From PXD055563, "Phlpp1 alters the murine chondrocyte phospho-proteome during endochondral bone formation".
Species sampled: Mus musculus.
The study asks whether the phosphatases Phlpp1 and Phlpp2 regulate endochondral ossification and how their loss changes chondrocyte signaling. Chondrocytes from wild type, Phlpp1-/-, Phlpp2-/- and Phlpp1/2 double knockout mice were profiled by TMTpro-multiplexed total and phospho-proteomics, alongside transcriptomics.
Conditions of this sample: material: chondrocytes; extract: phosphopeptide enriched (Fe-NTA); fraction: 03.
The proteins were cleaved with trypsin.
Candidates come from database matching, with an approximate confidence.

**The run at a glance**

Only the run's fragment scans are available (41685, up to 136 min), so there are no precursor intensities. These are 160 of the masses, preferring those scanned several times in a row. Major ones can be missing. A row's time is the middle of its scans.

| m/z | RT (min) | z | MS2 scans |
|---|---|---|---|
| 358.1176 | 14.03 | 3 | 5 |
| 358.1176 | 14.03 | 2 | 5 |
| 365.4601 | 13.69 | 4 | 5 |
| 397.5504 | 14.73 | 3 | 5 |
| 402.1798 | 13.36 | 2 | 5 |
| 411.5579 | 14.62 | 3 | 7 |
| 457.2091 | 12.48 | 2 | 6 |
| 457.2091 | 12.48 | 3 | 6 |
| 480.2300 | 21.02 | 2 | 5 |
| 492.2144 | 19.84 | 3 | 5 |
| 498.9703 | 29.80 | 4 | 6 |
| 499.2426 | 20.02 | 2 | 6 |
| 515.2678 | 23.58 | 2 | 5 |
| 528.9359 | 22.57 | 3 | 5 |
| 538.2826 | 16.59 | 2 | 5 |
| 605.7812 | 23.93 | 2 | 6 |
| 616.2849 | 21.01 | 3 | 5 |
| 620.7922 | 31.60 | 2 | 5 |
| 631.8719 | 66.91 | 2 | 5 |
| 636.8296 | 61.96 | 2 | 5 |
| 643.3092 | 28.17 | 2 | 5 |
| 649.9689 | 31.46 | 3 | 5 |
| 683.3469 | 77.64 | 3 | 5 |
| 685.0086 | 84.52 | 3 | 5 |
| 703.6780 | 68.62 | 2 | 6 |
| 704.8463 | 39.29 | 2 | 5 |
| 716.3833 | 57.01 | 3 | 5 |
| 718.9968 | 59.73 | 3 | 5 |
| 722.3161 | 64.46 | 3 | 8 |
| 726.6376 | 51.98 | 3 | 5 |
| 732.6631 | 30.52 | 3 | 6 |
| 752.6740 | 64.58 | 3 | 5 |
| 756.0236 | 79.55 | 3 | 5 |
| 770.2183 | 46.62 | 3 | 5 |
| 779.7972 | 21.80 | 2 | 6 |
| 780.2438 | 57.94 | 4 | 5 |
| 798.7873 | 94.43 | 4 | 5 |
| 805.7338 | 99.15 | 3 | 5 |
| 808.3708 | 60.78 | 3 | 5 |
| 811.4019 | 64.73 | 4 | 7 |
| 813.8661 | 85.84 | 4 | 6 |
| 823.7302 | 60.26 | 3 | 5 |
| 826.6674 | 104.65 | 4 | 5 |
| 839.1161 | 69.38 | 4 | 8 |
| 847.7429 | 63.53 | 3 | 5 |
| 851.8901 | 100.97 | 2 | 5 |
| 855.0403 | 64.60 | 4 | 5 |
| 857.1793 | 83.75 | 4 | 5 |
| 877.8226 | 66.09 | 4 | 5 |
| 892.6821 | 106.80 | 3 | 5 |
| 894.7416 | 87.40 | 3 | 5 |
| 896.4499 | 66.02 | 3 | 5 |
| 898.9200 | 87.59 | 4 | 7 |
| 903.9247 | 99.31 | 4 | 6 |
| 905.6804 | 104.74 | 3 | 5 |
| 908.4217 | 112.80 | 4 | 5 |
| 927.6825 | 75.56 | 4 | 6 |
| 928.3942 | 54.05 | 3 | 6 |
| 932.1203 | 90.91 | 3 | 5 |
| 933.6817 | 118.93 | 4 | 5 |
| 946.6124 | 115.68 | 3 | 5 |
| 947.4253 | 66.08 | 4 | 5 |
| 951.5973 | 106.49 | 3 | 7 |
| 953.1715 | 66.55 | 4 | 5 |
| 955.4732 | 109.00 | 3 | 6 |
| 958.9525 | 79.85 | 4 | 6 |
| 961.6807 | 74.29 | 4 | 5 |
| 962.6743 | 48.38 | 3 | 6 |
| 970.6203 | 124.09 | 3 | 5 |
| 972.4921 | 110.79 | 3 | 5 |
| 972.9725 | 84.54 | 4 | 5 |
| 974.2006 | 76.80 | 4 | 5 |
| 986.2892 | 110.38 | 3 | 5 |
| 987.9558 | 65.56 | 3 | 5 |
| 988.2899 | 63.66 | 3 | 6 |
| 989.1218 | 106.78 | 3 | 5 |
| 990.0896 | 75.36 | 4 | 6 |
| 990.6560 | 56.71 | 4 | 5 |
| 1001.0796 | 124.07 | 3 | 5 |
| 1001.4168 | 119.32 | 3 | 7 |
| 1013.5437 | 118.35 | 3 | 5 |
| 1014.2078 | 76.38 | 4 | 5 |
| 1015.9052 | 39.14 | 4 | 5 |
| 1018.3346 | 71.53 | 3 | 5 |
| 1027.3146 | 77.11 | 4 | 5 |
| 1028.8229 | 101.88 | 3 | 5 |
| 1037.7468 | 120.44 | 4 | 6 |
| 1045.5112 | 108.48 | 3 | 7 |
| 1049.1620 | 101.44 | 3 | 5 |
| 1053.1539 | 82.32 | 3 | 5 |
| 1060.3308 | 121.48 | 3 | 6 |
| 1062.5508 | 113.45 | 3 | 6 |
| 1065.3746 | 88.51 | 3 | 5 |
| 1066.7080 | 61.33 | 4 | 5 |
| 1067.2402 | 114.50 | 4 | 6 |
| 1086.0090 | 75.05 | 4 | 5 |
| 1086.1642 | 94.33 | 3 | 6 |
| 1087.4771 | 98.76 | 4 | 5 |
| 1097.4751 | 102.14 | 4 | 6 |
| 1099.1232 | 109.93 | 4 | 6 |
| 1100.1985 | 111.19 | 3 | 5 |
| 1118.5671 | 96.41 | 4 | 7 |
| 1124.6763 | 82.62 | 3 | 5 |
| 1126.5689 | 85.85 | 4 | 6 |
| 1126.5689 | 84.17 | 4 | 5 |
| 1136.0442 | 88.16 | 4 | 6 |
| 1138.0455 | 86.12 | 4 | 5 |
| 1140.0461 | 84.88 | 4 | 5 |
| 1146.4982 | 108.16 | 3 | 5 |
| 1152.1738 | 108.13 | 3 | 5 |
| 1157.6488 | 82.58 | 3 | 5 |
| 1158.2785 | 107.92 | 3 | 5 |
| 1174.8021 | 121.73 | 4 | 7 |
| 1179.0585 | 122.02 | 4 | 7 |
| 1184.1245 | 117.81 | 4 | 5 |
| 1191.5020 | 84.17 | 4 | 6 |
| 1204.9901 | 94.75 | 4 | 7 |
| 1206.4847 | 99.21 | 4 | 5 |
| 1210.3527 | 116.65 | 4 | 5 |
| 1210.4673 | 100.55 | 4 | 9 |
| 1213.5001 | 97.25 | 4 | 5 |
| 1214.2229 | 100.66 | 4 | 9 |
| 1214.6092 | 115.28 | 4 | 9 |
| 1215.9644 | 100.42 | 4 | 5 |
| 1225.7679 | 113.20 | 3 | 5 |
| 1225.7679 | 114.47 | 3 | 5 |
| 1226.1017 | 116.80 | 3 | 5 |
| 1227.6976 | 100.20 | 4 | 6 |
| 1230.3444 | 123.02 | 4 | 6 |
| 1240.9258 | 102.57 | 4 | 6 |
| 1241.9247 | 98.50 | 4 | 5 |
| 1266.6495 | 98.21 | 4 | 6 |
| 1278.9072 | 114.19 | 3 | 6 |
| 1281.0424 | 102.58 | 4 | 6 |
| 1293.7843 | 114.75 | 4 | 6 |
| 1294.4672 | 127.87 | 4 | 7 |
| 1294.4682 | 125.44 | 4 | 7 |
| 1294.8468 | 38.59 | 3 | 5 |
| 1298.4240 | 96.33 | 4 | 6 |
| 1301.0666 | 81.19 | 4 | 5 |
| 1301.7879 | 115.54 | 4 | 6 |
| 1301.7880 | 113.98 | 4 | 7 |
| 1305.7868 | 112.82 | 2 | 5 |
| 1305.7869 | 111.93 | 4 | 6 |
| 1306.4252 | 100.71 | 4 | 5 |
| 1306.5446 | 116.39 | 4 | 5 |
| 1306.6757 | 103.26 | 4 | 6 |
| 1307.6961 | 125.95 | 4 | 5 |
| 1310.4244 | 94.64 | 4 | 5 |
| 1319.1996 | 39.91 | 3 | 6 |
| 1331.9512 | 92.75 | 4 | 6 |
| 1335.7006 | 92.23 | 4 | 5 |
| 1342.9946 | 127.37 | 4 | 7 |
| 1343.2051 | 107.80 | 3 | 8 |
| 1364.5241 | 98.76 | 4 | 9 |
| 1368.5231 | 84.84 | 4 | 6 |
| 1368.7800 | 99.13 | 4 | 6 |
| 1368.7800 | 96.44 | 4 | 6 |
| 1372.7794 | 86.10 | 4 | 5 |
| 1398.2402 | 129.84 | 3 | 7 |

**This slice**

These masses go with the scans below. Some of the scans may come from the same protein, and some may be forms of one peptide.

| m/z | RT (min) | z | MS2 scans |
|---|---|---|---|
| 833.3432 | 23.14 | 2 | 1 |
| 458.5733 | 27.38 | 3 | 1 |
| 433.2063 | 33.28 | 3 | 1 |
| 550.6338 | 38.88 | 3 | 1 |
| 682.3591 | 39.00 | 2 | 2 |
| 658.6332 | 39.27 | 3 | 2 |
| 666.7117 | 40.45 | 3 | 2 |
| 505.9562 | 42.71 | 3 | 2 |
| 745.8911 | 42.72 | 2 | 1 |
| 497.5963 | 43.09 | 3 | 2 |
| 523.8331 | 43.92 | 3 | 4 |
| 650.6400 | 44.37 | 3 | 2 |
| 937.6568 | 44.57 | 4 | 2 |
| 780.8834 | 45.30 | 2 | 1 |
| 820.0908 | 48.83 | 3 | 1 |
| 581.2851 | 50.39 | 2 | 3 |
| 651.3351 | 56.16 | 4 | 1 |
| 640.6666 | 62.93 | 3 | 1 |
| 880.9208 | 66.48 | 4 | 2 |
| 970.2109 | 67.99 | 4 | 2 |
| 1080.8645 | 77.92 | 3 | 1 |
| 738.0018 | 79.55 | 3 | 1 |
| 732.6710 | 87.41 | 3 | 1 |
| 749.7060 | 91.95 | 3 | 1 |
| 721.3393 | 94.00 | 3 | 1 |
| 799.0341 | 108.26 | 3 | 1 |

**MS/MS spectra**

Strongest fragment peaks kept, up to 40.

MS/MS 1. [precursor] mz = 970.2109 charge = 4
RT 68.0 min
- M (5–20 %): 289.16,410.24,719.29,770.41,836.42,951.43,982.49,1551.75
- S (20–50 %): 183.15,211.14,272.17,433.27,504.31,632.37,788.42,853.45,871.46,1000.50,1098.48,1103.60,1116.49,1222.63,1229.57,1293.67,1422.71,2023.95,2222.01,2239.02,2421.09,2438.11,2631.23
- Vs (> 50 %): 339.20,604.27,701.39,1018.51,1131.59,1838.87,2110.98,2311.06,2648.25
Top hit: (+304.21)-QAQS(+79.97)STEIPLQAESGQGTEEEAAK(+304.21)DGEENR
Conf.: favoured, 65%
Other contenders: (+304.21)-QAQSS(+79.97)TEIPLQAESGQGTEEEAAK(+304.21)DGEENR (outside chance, 30%)
Fragment matches (first sequence): {"289.16": "y2", "604.27": "y5", "719.29": "y6", "1222.63": "y8", "1293.67": "y9", "1422.71": "y10", "1551.75": "y11", "1838.87": "y14", "2023.95": "y16", "2110.98": "y17", "2311.06": "y19", "433.27": "b1", "504.31": "b2", "632.37": "b3", "1116.49": "b7", "1229.57": "b8", "2222.01": "y18-18", "2421.09": "y20-18", "2631.23": "y22-18", "701.39": "b4-98", "788.42": "b5-98", "1018.51": "b7-98", "1098.48": "b7-18", "1131.59": "b8-98", "2438.11": "b20-18", "183.15": "int IP-28", "211.14": "int IP", "339.20": "int PLQ", "410.24": "int PLQA"}

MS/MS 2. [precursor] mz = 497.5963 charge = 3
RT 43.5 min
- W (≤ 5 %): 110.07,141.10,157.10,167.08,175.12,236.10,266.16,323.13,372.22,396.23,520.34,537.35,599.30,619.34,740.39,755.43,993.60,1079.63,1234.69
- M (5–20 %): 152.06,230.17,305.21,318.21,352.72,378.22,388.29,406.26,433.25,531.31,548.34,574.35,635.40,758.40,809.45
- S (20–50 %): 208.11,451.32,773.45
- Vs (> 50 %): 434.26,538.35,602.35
Top hit: (+304.21)-EPASS(+79.97)PSK(+304.21)
Conf.: secure, 98%
Fragment matches: {"451.32": "y1", "538.35": "y2", "635.40": "y3", "318.21": "y3(2+)", "434.26": "b1", "531.31": "b2", "602.35": "b3", "520.34": "y2-18", "352.72": "y4-98(2+)", "396.23": "y5-98(2+)", "758.40": "b5-98", "406.26": "a1", "574.35": "a3", "305.21": "cleaved tag"}

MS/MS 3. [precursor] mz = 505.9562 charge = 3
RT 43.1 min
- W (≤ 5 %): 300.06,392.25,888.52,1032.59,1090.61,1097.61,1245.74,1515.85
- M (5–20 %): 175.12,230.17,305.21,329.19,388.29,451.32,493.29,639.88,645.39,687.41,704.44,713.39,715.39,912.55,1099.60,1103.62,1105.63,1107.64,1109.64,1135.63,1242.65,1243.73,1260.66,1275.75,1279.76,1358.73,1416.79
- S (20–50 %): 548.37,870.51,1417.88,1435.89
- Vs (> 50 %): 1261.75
Top hit: (+304.21)-SVGRPS(+79.97)PK(+304.21)
Conf.: secure, 99%
Fragment matches: {"451.32": "y1", "548.37": "y2", "392.25": "b1", "704.44": "b4", "687.41": "b4-17", "870.51": "b6-98", "1515.85": "precursor", "305.21": "cleaved tag"}

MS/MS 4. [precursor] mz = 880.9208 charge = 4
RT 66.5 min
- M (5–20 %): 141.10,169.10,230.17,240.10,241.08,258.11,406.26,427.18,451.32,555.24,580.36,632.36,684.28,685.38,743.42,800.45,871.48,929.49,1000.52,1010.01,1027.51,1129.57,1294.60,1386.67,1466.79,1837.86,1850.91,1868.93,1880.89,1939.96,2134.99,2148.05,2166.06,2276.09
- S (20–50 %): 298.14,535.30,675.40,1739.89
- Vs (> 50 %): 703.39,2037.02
Top hit: (+304.21)-TEPAPAEEQEPAEGTDQARLS(+79.97)ADYEK(+304.21)
Conf.: probable, 90%
Other contenders: (+304.21)-TEPAPAEEQEPAEGT(+79.97)DQARLSADYEK(+304.21) (outside chance, 10%)
Fragment matches (first sequence): {"451.32": "y1", "580.36": "y2", "743.42": "y3", "929.49": "y5", "1837.86": "y13", "2134.99": "y16", "406.26": "b1", "535.30": "b2", "632.36": "b3", "703.39": "b4", "800.45": "b5", "871.48": "b6", "1000.52": "b7", "1129.57": "b8", "1386.67": "b10", "1466.79": "y10-98", "1739.89": "y13-98", "1868.93": "y14-98", "1939.96": "y15-98", "2037.02": "y16-98", "2166.06": "y17-98", "685.38": "b4-18", "675.40": "a4", "141.10": "int PA-28", "169.10": "int PA", "240.10": "int EQ-18", "258.11": "int EQ", "298.14": "int EPA", "427.18": "int PAEE", "555.24": "int PAEEQ", "684.28": "int PAEEQE"}

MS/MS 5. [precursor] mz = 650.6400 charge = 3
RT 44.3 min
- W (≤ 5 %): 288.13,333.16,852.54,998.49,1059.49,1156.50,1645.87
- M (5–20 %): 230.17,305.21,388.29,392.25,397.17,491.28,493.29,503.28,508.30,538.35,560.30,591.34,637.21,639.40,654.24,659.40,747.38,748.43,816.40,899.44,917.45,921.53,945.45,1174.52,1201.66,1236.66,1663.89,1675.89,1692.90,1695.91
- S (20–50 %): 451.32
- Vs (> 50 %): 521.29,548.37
Top hit: (+304.21)-SEPES(+79.97)ENDEPK(+304.21) selected as M+1
Conf.: secure, 99%
Fragment matches: {"451.32": "y1", "548.37": "y2", "392.25": "b1", "521.29": "b2", "747.38": "b4", "659.40": "y3-18", "503.28": "b2-18", "816.40": "b5-98", "945.45": "b6-98", "1059.49": "b7-98", "1174.52": "b8-98", "493.29": "a2", "305.21": "cleaved tag"}

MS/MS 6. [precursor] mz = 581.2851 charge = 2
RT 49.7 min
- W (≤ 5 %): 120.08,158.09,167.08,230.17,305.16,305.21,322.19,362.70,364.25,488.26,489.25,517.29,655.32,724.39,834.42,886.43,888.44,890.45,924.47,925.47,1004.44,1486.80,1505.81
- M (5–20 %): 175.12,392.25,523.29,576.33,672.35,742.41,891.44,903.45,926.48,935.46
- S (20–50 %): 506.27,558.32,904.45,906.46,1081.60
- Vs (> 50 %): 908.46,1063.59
Top hit: (+304.21)-SPS(+79.97)PSFR
Conf.: secure, 98%
Fragment matches: {"175.12": "y1", "322.19": "y2", "506.27": "y4", "392.25": "b1", "158.09": "y1-17", "305.16": "y2-17", "488.26": "y4-18", "489.25": "y4-17", "672.35": "y6-98", "558.32": "b3-98", "742.41": "b5-98", "364.25": "a1", "120.08": "F immonium", "305.21": "cleaved tag"}

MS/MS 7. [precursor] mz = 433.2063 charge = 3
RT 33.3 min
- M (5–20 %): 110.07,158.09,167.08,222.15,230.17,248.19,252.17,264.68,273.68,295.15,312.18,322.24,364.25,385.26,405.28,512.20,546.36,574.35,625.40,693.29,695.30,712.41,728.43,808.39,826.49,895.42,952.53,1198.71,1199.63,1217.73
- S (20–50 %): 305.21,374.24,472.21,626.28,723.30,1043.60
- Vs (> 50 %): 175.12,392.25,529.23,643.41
Top hit: (+304.21)-SIS(+79.97)PGC(+57.02)HR
Conf.: secure, 99%
Fragment matches: {"175.12": "y1", "312.18": "y2", "472.21": "y3", "529.23": "y4", "626.28": "y5", "392.25": "b1", "158.09": "y1-17", "295.15": "y2-17", "512.20": "y4-17", "695.30": "y6-98", "574.35": "b3-98", "728.43": "b5-98", "808.39": "b5-18", "364.25": "a1", "110.07": "H immonium", "305.21": "cleaved tag"}

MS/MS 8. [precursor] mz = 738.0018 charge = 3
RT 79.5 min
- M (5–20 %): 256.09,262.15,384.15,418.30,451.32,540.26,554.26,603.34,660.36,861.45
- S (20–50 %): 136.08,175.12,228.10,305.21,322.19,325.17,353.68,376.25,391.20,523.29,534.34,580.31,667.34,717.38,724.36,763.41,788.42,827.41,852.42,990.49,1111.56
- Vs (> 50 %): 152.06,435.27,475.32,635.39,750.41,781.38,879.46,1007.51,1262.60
Top hit: (+304.21)-AM(+15.99)GSGGAGS(+79.97)EQEDTVLFR
Conf.: secure, 99%
Fragment matches: {"175.12": "y1", "322.19": "y2", "435.27": "y3", "534.34": "y4", "635.39": "y5", "750.41": "y6", "879.46": "y7", "1007.51": "y8", "376.25": "b1", "523.29": "b2", "580.31": "b3", "667.34": "b4", "724.36": "b5", "781.38": "b6", "852.42": "b7", "861.45": "y7-18", "990.49": "y8-17", "1262.60": "y11-98", "603.34": "b4-64", "660.36": "b5-64", "717.38": "b6-64", "788.42": "b7-64", "305.21": "cleaved tag"}

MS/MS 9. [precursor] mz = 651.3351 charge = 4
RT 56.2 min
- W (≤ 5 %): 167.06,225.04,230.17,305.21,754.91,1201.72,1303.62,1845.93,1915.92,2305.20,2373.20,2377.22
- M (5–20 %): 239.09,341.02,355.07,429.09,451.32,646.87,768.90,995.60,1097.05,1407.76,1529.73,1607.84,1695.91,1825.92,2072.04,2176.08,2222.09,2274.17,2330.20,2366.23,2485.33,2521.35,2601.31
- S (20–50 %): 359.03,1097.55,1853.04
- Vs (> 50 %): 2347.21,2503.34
Top hit: (+304.21)-TPRPEC(+57.02)EESRPLS(+79.97)VEK(+304.21)
Conf.: favoured, 65%
Other contenders: (+304.21)-TPRPEC(+57.02)EES(+79.97)RPLSVEK(+304.21) (outside chance, 25%)
Fragment matches (first sequence): {"451.32": "y1", "1303.62": "b8", "1201.72": "y8-98", "1845.93": "y13-98", "1529.73": "b10-17", "1825.92": "b13-98", "305.21": "cleaved tag"}

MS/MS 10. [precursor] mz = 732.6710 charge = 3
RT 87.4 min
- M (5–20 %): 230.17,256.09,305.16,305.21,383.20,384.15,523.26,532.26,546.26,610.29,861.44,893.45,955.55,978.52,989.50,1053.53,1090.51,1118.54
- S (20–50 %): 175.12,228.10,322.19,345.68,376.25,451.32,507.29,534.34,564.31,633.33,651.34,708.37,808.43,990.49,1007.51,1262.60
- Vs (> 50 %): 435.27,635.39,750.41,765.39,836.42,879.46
Compared with scan 8, this peptide measures about 15.99 Da lighter. Recurring here: that scan's y1, y2, y3, y4, y5, y6, y7 and y8. Moved by the same mass: that scan's b2 to 507.29, b3 to 564.31, b4 to 651.34, b5 to 708.37, b6 to 765.39.
Top hit: (+304.21)-AMGSGGAGS(+79.97)EQEDTVLFR
Conf.: secure, 99%
Fragment matches: {"175.12": "y1", "322.19": "y2", "435.27": "y3", "534.34": "y4", "635.39": "y5", "750.41": "y6", "879.46": "y7", "1007.51": "y8", "376.25": "b1", "507.29": "b2", "564.31": "b3", "651.34": "b4", "708.37": "b5", "765.39": "b6", "836.42": "b7", "893.45": "b8", "305.16": "y2-17", "861.44": "y7-18", "989.50": "y8-18", "990.49": "y8-17", "1118.54": "y9-18", "1262.60": "y11-98", "633.33": "b4-18", "808.43": "a7", "305.21": "cleaved tag"}

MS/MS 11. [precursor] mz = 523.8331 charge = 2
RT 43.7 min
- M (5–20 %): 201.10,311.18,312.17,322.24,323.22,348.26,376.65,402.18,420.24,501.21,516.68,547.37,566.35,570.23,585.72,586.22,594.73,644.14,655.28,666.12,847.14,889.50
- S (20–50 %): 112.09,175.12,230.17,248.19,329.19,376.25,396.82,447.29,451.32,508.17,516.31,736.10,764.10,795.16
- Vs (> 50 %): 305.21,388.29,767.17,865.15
Top hit: unknown

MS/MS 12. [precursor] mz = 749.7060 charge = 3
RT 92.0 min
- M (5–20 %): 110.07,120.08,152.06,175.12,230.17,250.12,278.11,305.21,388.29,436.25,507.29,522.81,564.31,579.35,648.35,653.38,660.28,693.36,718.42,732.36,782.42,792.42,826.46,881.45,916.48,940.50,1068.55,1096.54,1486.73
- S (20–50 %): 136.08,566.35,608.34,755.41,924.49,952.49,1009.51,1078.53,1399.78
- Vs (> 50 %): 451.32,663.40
Top hit: (+304.21)-MATFGS(+79.97)AGSINYPDK(+304.21)
Conf.: probable, 95%
Fragment matches: {"451.32": "y1", "566.35": "y2", "663.40": "y3", "826.46": "y4", "940.50": "y5", "436.25": "b1", "507.29": "b2", "608.34": "b3", "755.41": "b4", "881.45": "b6-98", "952.49": "b7-98", "1009.51": "b8-98", "1096.54": "b9-98", "1486.73": "b12-98", "250.12": "int NY-28", "278.11": "int NY", "120.08": "F immonium", "136.08": "Y immonium", "305.21": "cleaved tag"}

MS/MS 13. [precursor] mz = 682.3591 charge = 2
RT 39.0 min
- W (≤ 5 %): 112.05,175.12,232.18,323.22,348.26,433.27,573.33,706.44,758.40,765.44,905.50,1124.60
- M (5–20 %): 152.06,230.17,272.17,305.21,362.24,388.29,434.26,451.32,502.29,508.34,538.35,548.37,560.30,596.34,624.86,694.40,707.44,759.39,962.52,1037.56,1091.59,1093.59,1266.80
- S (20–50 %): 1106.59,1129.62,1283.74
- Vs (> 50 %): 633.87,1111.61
Top hit: (+304.21)-EGS(+79.97)PASK(+304.21)
Conf.: probable, 90%
Fragment matches: {"451.32": "y1", "538.35": "y2", "706.44": "y4", "434.26": "b1", "560.30": "b3-98", "305.21": "cleaved tag"}

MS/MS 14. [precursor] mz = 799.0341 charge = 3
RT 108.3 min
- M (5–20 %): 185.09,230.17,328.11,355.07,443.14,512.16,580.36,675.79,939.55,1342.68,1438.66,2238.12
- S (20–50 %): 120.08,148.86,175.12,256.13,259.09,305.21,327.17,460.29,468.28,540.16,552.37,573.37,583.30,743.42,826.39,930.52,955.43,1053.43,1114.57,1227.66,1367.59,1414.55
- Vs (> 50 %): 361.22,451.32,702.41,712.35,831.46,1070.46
Top hit: (+304.21)-YDENEDLS(+79.97)DVEEIVSVR
Conf.: secure, 99%
Fragment matches: {"175.12": "y1", "361.22": "y3", "460.29": "y4", "573.37": "y5", "702.41": "y6", "831.46": "y7", "930.52": "y8", "468.28": "b1", "583.30": "b2", "712.35": "b3", "826.39": "b4", "955.43": "b5", "1070.46": "b6", "1114.57": "y10-98", "1227.66": "y11-98", "1342.68": "y12-98", "1053.43": "b6-17", "1367.59": "b9-98", "259.09": "int EE", "305.21": "cleaved tag"}

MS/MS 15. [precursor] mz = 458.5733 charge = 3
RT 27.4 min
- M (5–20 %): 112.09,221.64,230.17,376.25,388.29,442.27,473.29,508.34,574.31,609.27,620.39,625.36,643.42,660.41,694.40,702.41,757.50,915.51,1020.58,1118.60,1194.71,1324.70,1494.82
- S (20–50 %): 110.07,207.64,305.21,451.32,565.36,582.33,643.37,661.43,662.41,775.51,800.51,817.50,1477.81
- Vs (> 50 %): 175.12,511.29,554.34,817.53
Top hit: (+304.21)-HS(+79.97)AEGGK(+304.21)
Conf.: secure, 99%
Fragment matches: {"451.32": "y1", "508.34": "y2", "565.36": "y3", "694.40": "y4", "442.27": "b1", "221.64": "b1(2+)", "609.27": "b2", "511.29": "b2-98", "582.33": "b3-98", "110.07": "H immonium", "305.21": "cleaved tag"}

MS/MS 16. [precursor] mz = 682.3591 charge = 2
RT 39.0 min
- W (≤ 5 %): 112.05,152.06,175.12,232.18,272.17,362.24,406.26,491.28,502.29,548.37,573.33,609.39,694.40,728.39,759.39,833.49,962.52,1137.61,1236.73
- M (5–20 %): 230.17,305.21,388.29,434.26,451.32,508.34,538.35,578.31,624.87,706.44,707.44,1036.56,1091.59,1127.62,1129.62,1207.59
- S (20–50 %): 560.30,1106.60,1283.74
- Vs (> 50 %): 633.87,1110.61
Same precursor as scan 13 and at about the same time. Shared peaks include scan 13's b1, y1, y2 and y4.
Top hit: (+304.21)-EGS(+79.97)PASK(+304.21)
Conf.: secure, 99%
Fragment matches: {"451.32": "y1", "538.35": "y2", "609.39": "y3", "706.44": "y4", "434.26": "b1", "491.28": "b2", "560.30": "b3-98", "728.39": "b5-98", "406.26": "a1", "305.21": "cleaved tag"}

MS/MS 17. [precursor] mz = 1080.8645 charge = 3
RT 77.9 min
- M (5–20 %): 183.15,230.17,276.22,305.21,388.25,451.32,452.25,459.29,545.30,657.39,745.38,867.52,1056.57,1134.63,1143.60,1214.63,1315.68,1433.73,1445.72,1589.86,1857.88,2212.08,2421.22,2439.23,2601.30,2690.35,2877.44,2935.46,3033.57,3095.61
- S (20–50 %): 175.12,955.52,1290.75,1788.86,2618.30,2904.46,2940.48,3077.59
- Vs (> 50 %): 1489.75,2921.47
Top hit: (+304.21)-M(+15.99)APT(+79.97)PIPTRSPSDSSTASTPIAEQIER
Conf.: uncertain, 50%
Other contenders: (+304.21)-M(+15.99)APTPIPTRS(+79.97)PSDSSTASTPIAEQIER (outside chance, 35%)
Fragment matches (first sequence): {"175.12": "y1", "545.30": "y4", "745.38": "y6", "955.52": "y8", "1056.57": "y9", "1143.60": "y10", "1214.63": "y11", "1315.68": "y12", "1489.75": "y14", "1788.86": "y17", "452.25": "b1", "1857.88": "y18-18", "2212.08": "y21-18", "459.29": "b2-64", "305.21": "cleaved tag"}

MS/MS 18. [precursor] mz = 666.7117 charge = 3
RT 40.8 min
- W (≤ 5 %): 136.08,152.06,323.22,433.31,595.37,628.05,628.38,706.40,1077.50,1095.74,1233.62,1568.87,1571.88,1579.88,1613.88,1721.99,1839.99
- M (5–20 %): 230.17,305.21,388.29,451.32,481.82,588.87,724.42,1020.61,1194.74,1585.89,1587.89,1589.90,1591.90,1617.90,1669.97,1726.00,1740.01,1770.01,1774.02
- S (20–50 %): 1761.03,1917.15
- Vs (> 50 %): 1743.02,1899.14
Top hit: (+304.21)-RK(+304.21)S(+79.97)VDEGSK(+304.21)
Conf.: probable, 90%
Fragment matches: {"451.32": "y1", "595.37": "y3", "724.42": "y4", "706.40": "y4-18", "481.82": "b3-98(2+)", "588.87": "b5-98(2+)", "433.31": "a1", "305.21": "cleaved tag"}

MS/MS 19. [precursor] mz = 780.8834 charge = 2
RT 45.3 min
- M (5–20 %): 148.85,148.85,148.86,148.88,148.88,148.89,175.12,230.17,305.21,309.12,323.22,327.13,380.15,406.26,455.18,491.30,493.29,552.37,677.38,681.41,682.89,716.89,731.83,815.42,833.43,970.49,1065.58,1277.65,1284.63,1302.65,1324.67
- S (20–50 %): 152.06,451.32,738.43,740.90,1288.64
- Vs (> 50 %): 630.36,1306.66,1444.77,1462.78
Top hit: (+304.21)-TSPSSS(+79.97)PASLSR
Conf.: favoured, 75%
Other contenders: (+304.21)-TSPSS(+79.97)SPASLSR (outside chance, 15%)
Fragment matches (first sequence): {"175.12": "y1", "630.36": "y6", "406.26": "b1", "493.29": "b2", "677.38": "b4", "970.49": "y10-98", "833.43": "b6-98", "305.21": "cleaved tag"}

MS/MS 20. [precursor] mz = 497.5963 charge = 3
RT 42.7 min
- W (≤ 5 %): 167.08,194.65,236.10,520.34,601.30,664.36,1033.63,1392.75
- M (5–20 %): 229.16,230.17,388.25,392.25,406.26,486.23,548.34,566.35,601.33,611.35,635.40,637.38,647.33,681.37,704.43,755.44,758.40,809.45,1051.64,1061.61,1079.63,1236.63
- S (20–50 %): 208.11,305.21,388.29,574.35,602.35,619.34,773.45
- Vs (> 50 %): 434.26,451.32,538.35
The same precursor as scan 2. The peaks in common include that scan's b1, b3, y1, y2 and y3.
Top hit: (+304.21)-EPASS(+79.97)PSK(+304.21)
Conf.: favoured, 75%
Other contenders: (+304.21)-EPAS(+79.97)SPSK(+304.21) (outside chance, 25%)
Fragment matches (first sequence): {"451.32": "y1", "538.35": "y2", "635.40": "y3", "434.26": "b1", "602.35": "b3", "520.34": "y2-18", "704.43": "y4-98", "758.40": "b5-98", "406.26": "a1", "574.35": "a3", "305.21": "cleaved tag"}

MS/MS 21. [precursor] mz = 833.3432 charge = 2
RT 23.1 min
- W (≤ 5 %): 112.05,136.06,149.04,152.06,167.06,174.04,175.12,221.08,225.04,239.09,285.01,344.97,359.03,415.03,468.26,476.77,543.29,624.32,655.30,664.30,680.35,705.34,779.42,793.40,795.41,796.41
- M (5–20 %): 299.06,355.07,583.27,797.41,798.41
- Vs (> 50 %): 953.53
Top hit: none found

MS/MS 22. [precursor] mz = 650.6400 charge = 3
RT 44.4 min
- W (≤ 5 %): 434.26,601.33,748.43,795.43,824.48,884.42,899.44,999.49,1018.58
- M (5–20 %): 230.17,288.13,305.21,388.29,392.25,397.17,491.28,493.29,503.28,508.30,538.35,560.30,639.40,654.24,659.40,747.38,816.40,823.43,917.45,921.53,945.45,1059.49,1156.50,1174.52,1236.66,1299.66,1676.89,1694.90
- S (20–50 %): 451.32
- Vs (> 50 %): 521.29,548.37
Top hit: (+304.21)-SEPES(+79.97)ENDEPK(+304.21) selected as M+1
Conf.: secure, 99%
Fragment matches: {"451.32": "y1", "548.37": "y2", "392.25": "b1", "521.29": "b2", "747.38": "b4", "659.40": "y3-18", "503.28": "b2-18", "816.40": "b5-98", "945.45": "b6-98", "1059.49": "b7-98", "1174.52": "b8-98", "493.29": "a2", "305.21": "cleaved tag"}

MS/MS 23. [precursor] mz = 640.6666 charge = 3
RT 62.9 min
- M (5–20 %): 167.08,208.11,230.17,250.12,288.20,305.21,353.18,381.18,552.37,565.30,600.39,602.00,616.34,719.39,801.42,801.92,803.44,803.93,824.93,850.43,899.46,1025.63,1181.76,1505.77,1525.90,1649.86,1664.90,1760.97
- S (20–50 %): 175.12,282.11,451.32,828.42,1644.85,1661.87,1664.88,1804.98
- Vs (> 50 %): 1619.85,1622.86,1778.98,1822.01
Top hit: (+304.21)-MEITIRNS(+79.97)PYRR
Conf.: favoured, 70%
Other contenders: (+304.21)-MEIT(+79.97)IRNSPYRR (outside chance, 15%)
Fragment matches (first sequence): {"175.12": "y1", "565.30": "b2", "616.34": "b8-98(2+)", "305.21": "cleaved tag"}

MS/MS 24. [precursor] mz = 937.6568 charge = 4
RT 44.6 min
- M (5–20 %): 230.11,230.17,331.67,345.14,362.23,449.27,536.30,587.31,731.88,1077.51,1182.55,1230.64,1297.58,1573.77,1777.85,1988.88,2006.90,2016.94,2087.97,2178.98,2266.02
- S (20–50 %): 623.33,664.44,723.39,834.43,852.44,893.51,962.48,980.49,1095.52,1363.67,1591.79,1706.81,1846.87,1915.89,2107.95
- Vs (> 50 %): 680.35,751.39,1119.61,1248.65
Top hit: (+304.21)-GSSSGATQDSDSSATC(+57.02)S(+79.97)ADEVDEPEGGDK(+304.21)GR
Conf.: probable, 90%
Fragment matches: {"664.44": "y3", "893.51": "y6", "1119.61": "y8", "1248.65": "y9", "1363.67": "y10", "731.88": "y11(2+)", "1591.79": "y12", "1706.81": "y13", "1777.85": "y14", "362.23": "b1", "449.27": "b2", "536.30": "b3", "623.33": "b4", "680.35": "b5", "751.39": "b6", "852.44": "b7", "980.49": "b8", "1095.52": "b9", "1182.55": "b10", "1297.58": "b11", "1230.64": "y9-18", "1573.77": "y12-18", "1846.87": "y15-98", "2006.90": "y16-98", "2107.95": "y17-98", "2178.98": "y18-98", "2266.02": "y19-98", "834.43": "b7-18", "962.48": "b8-18", "1077.51": "b9-18", "723.39": "a6", "230.11": "int TQ", "345.14": "int TQD"}

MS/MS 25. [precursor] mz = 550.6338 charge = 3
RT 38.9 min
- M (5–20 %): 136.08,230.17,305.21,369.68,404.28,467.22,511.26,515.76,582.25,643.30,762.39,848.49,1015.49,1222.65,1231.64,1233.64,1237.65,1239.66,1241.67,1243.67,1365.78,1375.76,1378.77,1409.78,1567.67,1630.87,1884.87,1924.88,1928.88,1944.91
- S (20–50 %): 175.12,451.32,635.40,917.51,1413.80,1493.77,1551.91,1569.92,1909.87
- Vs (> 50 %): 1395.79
Top hit: (+304.21)-VGSSGRS(+79.97)PSK(+304.21)
Conf.: uncertain, 60%
Fragment matches: {"451.32": "y1", "635.40": "y3", "404.28": "b1", "848.49": "b6", "1015.49": "b7", "917.51": "b7-98", "305.21": "cleaved tag"}

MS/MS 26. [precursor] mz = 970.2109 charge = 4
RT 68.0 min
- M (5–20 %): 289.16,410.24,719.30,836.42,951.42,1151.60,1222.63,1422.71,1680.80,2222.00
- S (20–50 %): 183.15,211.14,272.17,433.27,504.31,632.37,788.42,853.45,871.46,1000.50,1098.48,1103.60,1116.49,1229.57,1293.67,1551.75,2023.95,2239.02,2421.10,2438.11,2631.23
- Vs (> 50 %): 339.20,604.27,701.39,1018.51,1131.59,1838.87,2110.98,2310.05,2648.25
Top hit: (+304.21)-QAQS(+79.97)STEIPLQAESGQGTEEEAAK(+304.21)DGEENR
Conf.: favoured, 65%
Other contenders: (+304.21)-QAQSS(+79.97)TEIPLQAESGQGTEEEAAK(+304.21)DGEENR (outside chance, 30%)
Fragment matches (first sequence): {"289.16": "y2", "604.27": "y5", "719.30": "y6", "1151.60": "y7", "1222.63": "y8", "1293.67": "y9", "1422.71": "y10", "1551.75": "y11", "1680.80": "y12", "1838.87": "y14", "2023.95": "y16", "2110.98": "y17", "433.27": "b1", "504.31": "b2", "632.37": "b3", "1116.49": "b7", "1229.57": "b8", "2222.00": "y18-18", "2421.10": "y20-18", "2631.23": "y22-18", "701.39": "b4-98", "788.42": "b5-98", "1018.51": "b7-98", "1098.48": "b7-18", "1131.59": "b8-98", "2310.05": "b19-17", "2438.11": "b20-18", "183.15": "int IP-28", "211.14": "int IP", "339.20": "int PLQ", "410.24": "int PLQA"}

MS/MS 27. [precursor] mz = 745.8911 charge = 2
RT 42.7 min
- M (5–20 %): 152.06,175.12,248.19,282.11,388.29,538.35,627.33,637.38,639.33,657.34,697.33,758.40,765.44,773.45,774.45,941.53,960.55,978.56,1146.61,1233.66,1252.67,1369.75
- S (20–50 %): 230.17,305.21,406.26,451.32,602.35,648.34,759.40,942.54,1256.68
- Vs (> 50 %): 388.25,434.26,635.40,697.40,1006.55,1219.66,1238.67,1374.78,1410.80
The same neutral mass as scan 2, at another charge. Recurring here: scan 2's b1, b3, y1, y2 and y3.
Top hit: (+304.21)-EPASS(+79.97)PSK(+304.21)
Conf.: favoured, 75%
Other contenders: (+304.21)-EPAS(+79.97)SPSK(+304.21) (outside chance, 20%)
Fragment matches (first sequence): {"451.32": "y1", "538.35": "y2", "635.40": "y3", "434.26": "b1", "602.35": "b3", "758.40": "b5-98", "406.26": "a1", "305.21": "cleaved tag"}

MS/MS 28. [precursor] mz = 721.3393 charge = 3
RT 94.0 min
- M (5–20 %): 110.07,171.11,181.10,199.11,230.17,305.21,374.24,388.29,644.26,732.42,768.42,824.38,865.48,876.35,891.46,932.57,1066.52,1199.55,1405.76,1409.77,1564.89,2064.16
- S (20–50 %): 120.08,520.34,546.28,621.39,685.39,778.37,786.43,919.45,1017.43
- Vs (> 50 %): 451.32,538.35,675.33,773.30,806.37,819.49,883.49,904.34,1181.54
Top hit: (+304.21)-S(+79.97)GDEMIFDPTM(+15.99)SK(+304.21)
Conf.: secure, 99%
Fragment matches: {"451.32": "y1", "538.35": "y2", "685.39": "y3", "786.43": "y4", "883.49": "y5", "644.26": "b3", "773.30": "b4", "904.34": "b5", "1017.43": "b6", "520.34": "y2-18", "621.39": "y3-64", "768.42": "y4-18", "819.49": "y5-64", "865.48": "y5-18", "546.28": "b3-98", "675.33": "b4-98", "806.37": "b5-98", "919.45": "b6-98", "1066.52": "b7-98", "1181.54": "b8-98", "876.35": "a5", "171.11": "int PT-28", "181.10": "int PT-18", "199.11": "int PT", "120.08": "F immonium", "305.21": "cleaved tag"}

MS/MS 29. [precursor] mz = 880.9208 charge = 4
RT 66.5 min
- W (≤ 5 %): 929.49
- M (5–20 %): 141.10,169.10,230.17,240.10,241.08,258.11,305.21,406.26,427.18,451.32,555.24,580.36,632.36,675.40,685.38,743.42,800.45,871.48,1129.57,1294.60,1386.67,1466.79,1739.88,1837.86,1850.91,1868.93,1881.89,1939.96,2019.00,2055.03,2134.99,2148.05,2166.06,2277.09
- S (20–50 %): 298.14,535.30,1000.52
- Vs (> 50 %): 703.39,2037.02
The same precursor as scan 4 and at about the same time. Recurring here: scan 4's b8, b10, y1, y2, y3, y5, y13 and y16.
Top hit: (+304.21)-TEPAPAEEQEPAEGTDQARLS(+79.97)ADYEK(+304.21)
Conf.: probable, 90%
Other contenders: (+304.21)-TEPAPAEEQEPAEGT(+79.97)DQARLSADYEK(+304.21) (outside chance, 10%)
Fragment matches (first sequence): {"451.32": "y1", "580.36": "y2", "743.42": "y3", "929.49": "y5", "1837.86": "y13", "2134.99": "y16", "406.26": "b1", "535.30": "b2", "632.36": "b3", "703.39": "b4", "800.45": "b5", "871.48": "b6", "1000.52": "b7", "1129.57": "b8", "1386.67": "b10", "1466.79": "y10-98", "1739.88": "y13-98", "1868.93": "y14-98", "1939.96": "y15-98", "2037.02": "y16-98", "2166.06": "y17-98", "685.38": "b4-18", "675.40": "a4", "141.10": "int PA-28", "169.10": "int PA", "240.10": "int EQ-18", "258.11": "int EQ", "298.14": "int EPA", "427.18": "int PAEE", "555.24": "int PAEEQ", "305.21": "cleaved tag"}

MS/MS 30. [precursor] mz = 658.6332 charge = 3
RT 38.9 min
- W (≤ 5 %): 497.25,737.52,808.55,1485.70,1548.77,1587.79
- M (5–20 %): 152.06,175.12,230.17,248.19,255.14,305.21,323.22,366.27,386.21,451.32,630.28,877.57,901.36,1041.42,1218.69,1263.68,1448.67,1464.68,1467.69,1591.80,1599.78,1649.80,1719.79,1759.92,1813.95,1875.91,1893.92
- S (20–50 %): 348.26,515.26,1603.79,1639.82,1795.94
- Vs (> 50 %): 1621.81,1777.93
Top hit: (+304.21)-K(+304.21)AS(+79.97)SS(+79.97)DDEGGPR
Conf.: uncertain, 60%
Other contenders: (+304.21)-K(+304.21)AS(+79.97)S(+79.97)SDDEGGPR (uncertain, 40%)
Fragment matches (first sequence): {"175.12": "y1", "386.21": "y4", "515.26": "y5", "630.28": "y6", "737.52": "b1", "808.55": "b2", "255.14": "y2-17", "497.25": "y5-18", "901.36": "y9-98", "877.57": "b3-98", "305.21": "cleaved tag"}

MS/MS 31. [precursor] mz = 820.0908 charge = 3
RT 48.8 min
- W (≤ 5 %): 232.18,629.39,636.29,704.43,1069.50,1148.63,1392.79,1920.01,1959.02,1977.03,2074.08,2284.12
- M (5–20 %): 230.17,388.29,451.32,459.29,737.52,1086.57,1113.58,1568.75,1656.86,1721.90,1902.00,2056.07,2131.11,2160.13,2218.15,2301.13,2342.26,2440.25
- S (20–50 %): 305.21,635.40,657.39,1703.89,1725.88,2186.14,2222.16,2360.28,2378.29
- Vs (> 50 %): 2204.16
Top hit: (+304.21)-PGPTPSGTNVGSSGRS(+79.97)PSK(+304.21)
Conf.: favoured, 80%
Fragment matches: {"451.32": "y1", "635.40": "y3", "459.29": "b2", "657.39": "b4", "1113.58": "b9", "1656.86": "b15", "704.43": "y4-98", "1148.63": "y9-98", "1703.89": "y15-98", "1902.00": "y17-98", "1959.02": "y18-98", "1725.88": "b16-98", "629.39": "a4", "305.21": "cleaved tag"}

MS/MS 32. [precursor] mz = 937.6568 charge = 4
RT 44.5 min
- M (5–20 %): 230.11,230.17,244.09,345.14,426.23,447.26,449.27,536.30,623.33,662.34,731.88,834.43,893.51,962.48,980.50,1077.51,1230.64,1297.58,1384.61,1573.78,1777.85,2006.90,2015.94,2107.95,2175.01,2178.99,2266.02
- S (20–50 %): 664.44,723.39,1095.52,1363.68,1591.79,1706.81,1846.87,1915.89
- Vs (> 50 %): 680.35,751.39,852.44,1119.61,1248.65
The same precursor as scan 24 and at about the same time. The peaks in common include scan 24's y6, y8, y9, y10, y11(2+), y12, y13 and y14.
Top hit: (+304.21)-GSSSGATQDSDSSATC(+57.02)S(+79.97)ADEVDEPEGGDK(+304.21)GR
Conf.: probable, 90%
Fragment matches: {"664.44": "y3", "893.51": "y6", "447.26": "y6(2+)", "1119.61": "y8", "1248.65": "y9", "1363.68": "y10", "731.88": "y11(2+)", "1591.79": "y12", "1706.81": "y13", "1777.85": "y14", "449.27": "b2", "536.30": "b3", "623.33": "b4", "680.35": "b5", "751.39": "b6", "852.44": "b7", "980.50": "b8", "1095.52": "b9", "1297.58": "b11", "1384.61": "b12", "1230.64": "y9-18", "1573.78": "y12-18", "1846.87": "y15-98", "2006.90": "y16-98", "2107.95": "y17-98", "2178.99": "y18-98", "2266.02": "y19-98", "662.34": "b5-18", "834.43": "b7-18", "962.48": "b8-18", "1077.51": "b9-18", "723.39": "a6", "230.11": "int TQ", "244.09": "int QD", "345.14": "int TQD"}

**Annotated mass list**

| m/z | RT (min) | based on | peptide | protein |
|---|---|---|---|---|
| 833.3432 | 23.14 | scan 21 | unknown | - |
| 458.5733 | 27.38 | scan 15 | (+304.21)-HS(+79.97)AEGGK(+304.21) | Cdk11b |
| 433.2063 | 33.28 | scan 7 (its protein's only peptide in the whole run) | (+304.21)-SIS(+79.97)PGC(+57.02)HR | Hjurp (rests on one peptide) |
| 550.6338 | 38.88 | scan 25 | (+304.21)-VGSSGRS(+79.97)PSK(+304.21) (uncertain) | Sec61b, if the peptide is right |
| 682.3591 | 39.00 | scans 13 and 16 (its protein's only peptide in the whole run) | (+304.21)-EGS(+79.97)PASK(+304.21) | Fam83d (rests on one peptide) |
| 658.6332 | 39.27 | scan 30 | (+304.21)-K(+304.21)AS(+79.97)SS(+79.97)DDEGGPR (site uncertain) | Akap12 |
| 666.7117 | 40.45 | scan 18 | (+304.21)-RK(+304.21)S(+79.97)VDEGSK(+304.21) | Usp6nl |
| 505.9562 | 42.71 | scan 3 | (+304.21)-SVGRPS(+79.97)PK(+304.21) | Usp6nl |
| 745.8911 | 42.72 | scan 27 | (+304.21)-EPASS(+79.97)PSK(+304.21) (site uncertain) | Ncor2 |
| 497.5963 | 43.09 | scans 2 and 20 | (+304.21)-EPASS(+79.97)PSK(+304.21) | Ncor2 |
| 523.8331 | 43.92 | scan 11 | unknown | - |
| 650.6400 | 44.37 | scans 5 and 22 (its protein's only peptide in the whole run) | (+304.21)-SEPES(+79.97)ENDEPK(+304.21) selected as M+1 | Kdm2b (rests on one peptide) |
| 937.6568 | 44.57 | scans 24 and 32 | (+304.21)-GSSSGATQDSDSSATC(+57.02)S(+79.97)ADEVDEPEGGDK(+304.21)GR | Ncor2 |
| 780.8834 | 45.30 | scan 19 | (+304.21)-TSPSSS(+79.97)PASLSR (site uncertain) | Pcyt1a |
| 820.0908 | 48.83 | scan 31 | (+304.21)-PGPTPSGTNVGSSGRS(+79.97)PSK(+304.21) (uncertain) | Sec61b, if the peptide is right |
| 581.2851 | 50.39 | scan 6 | (+304.21)-SPS(+79.97)PSFR | Pcyt1a |
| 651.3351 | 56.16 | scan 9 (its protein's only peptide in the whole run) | (+304.21)-TPRPEC(+57.02)EESRPLS(+79.97)VEK(+304.21) (site uncertain) | Eri1 (rests on one peptide) |
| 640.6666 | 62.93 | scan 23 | (+304.21)-MEITIRNS(+79.97)PYRR (site uncertain) | Cdk11b |
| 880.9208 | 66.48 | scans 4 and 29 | (+304.21)-TEPAPAEEQEPAEGTDQARLS(+79.97)ADYEK(+304.21) (site uncertain) | Akap12 |
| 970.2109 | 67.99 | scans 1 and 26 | (+304.21)-QAQS(+79.97)STEIPLQAESGQGTEEEAAK(+304.21)DGEENR (site uncertain) | Akap12 |
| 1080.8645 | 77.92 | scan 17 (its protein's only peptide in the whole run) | (+304.21)-M(+15.99)APT(+79.97)PIPTRSPSDSSTASTPIAEQIER (site uncertain) | Dbn1 (rests on one peptide) |
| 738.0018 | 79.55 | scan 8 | (+304.21)-AM(+15.99)GSGGAGS(+79.97)EQEDTVLFR | Smn1 |
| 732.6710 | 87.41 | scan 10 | (+304.21)-AMGSGGAGS(+79.97)EQEDTVLFR | Smn1 |
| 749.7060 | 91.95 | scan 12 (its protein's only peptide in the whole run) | (+304.21)-MATFGS(+79.97)AGSINYPDK(+304.21) | Srgap3 (rests on one peptide) |
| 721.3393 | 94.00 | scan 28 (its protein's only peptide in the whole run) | (+304.21)-S(+79.97)GDEMIFDPTM(+15.99)SK(+304.21) | Eif2s2 (rests on one peptide) |
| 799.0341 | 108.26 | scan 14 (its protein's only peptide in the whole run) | (+304.21)-YDENEDLS(+79.97)DVEEIVSVR | Kdm2b (rests on one peptide) |

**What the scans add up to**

- Scans 1, 4, 26, 29 and 30: 3 peptides of A-kinase anchor protein 12 (Akap12, Q9WTQ5). These scans cover residues 231-260, 330-355 and 680-691 of its 1684 residues.
- Scans 2, 20, 24, 27 and 32: 2 peptides of Nuclear receptor corepressor 2 (Ncor2, Q9WU42). These scans cover residues 905-935 and 1925-1932 of its 2472 residues.
- Scans 3 and 18: 2 peptides of USP6 N-terminal-like protein (Usp6nl, Q80XC3). These scans cover residues 389-396 and 431-439 of its 819 residues.
- Scans 5, 14 and 22: 2 peptides of Lysine-specific demethylase 2B (Kdm2b, Q6P1G2). These scans cover residues 19-35 and 948-958 of its 1309 residues.
- Scans 6 and 19: 2 peptides of Choline-phosphate cytidylyltransferase A (Pcyt1a, P49586). These scans cover residues 329-335 and 342-353 of its 367 residues.
- Scans 15 and 23: 2 peptides of Cyclin-dependent kinase 11B (Cdk11b, P24788). These scans cover residues 58-69 and 114-120 of its 784 residues.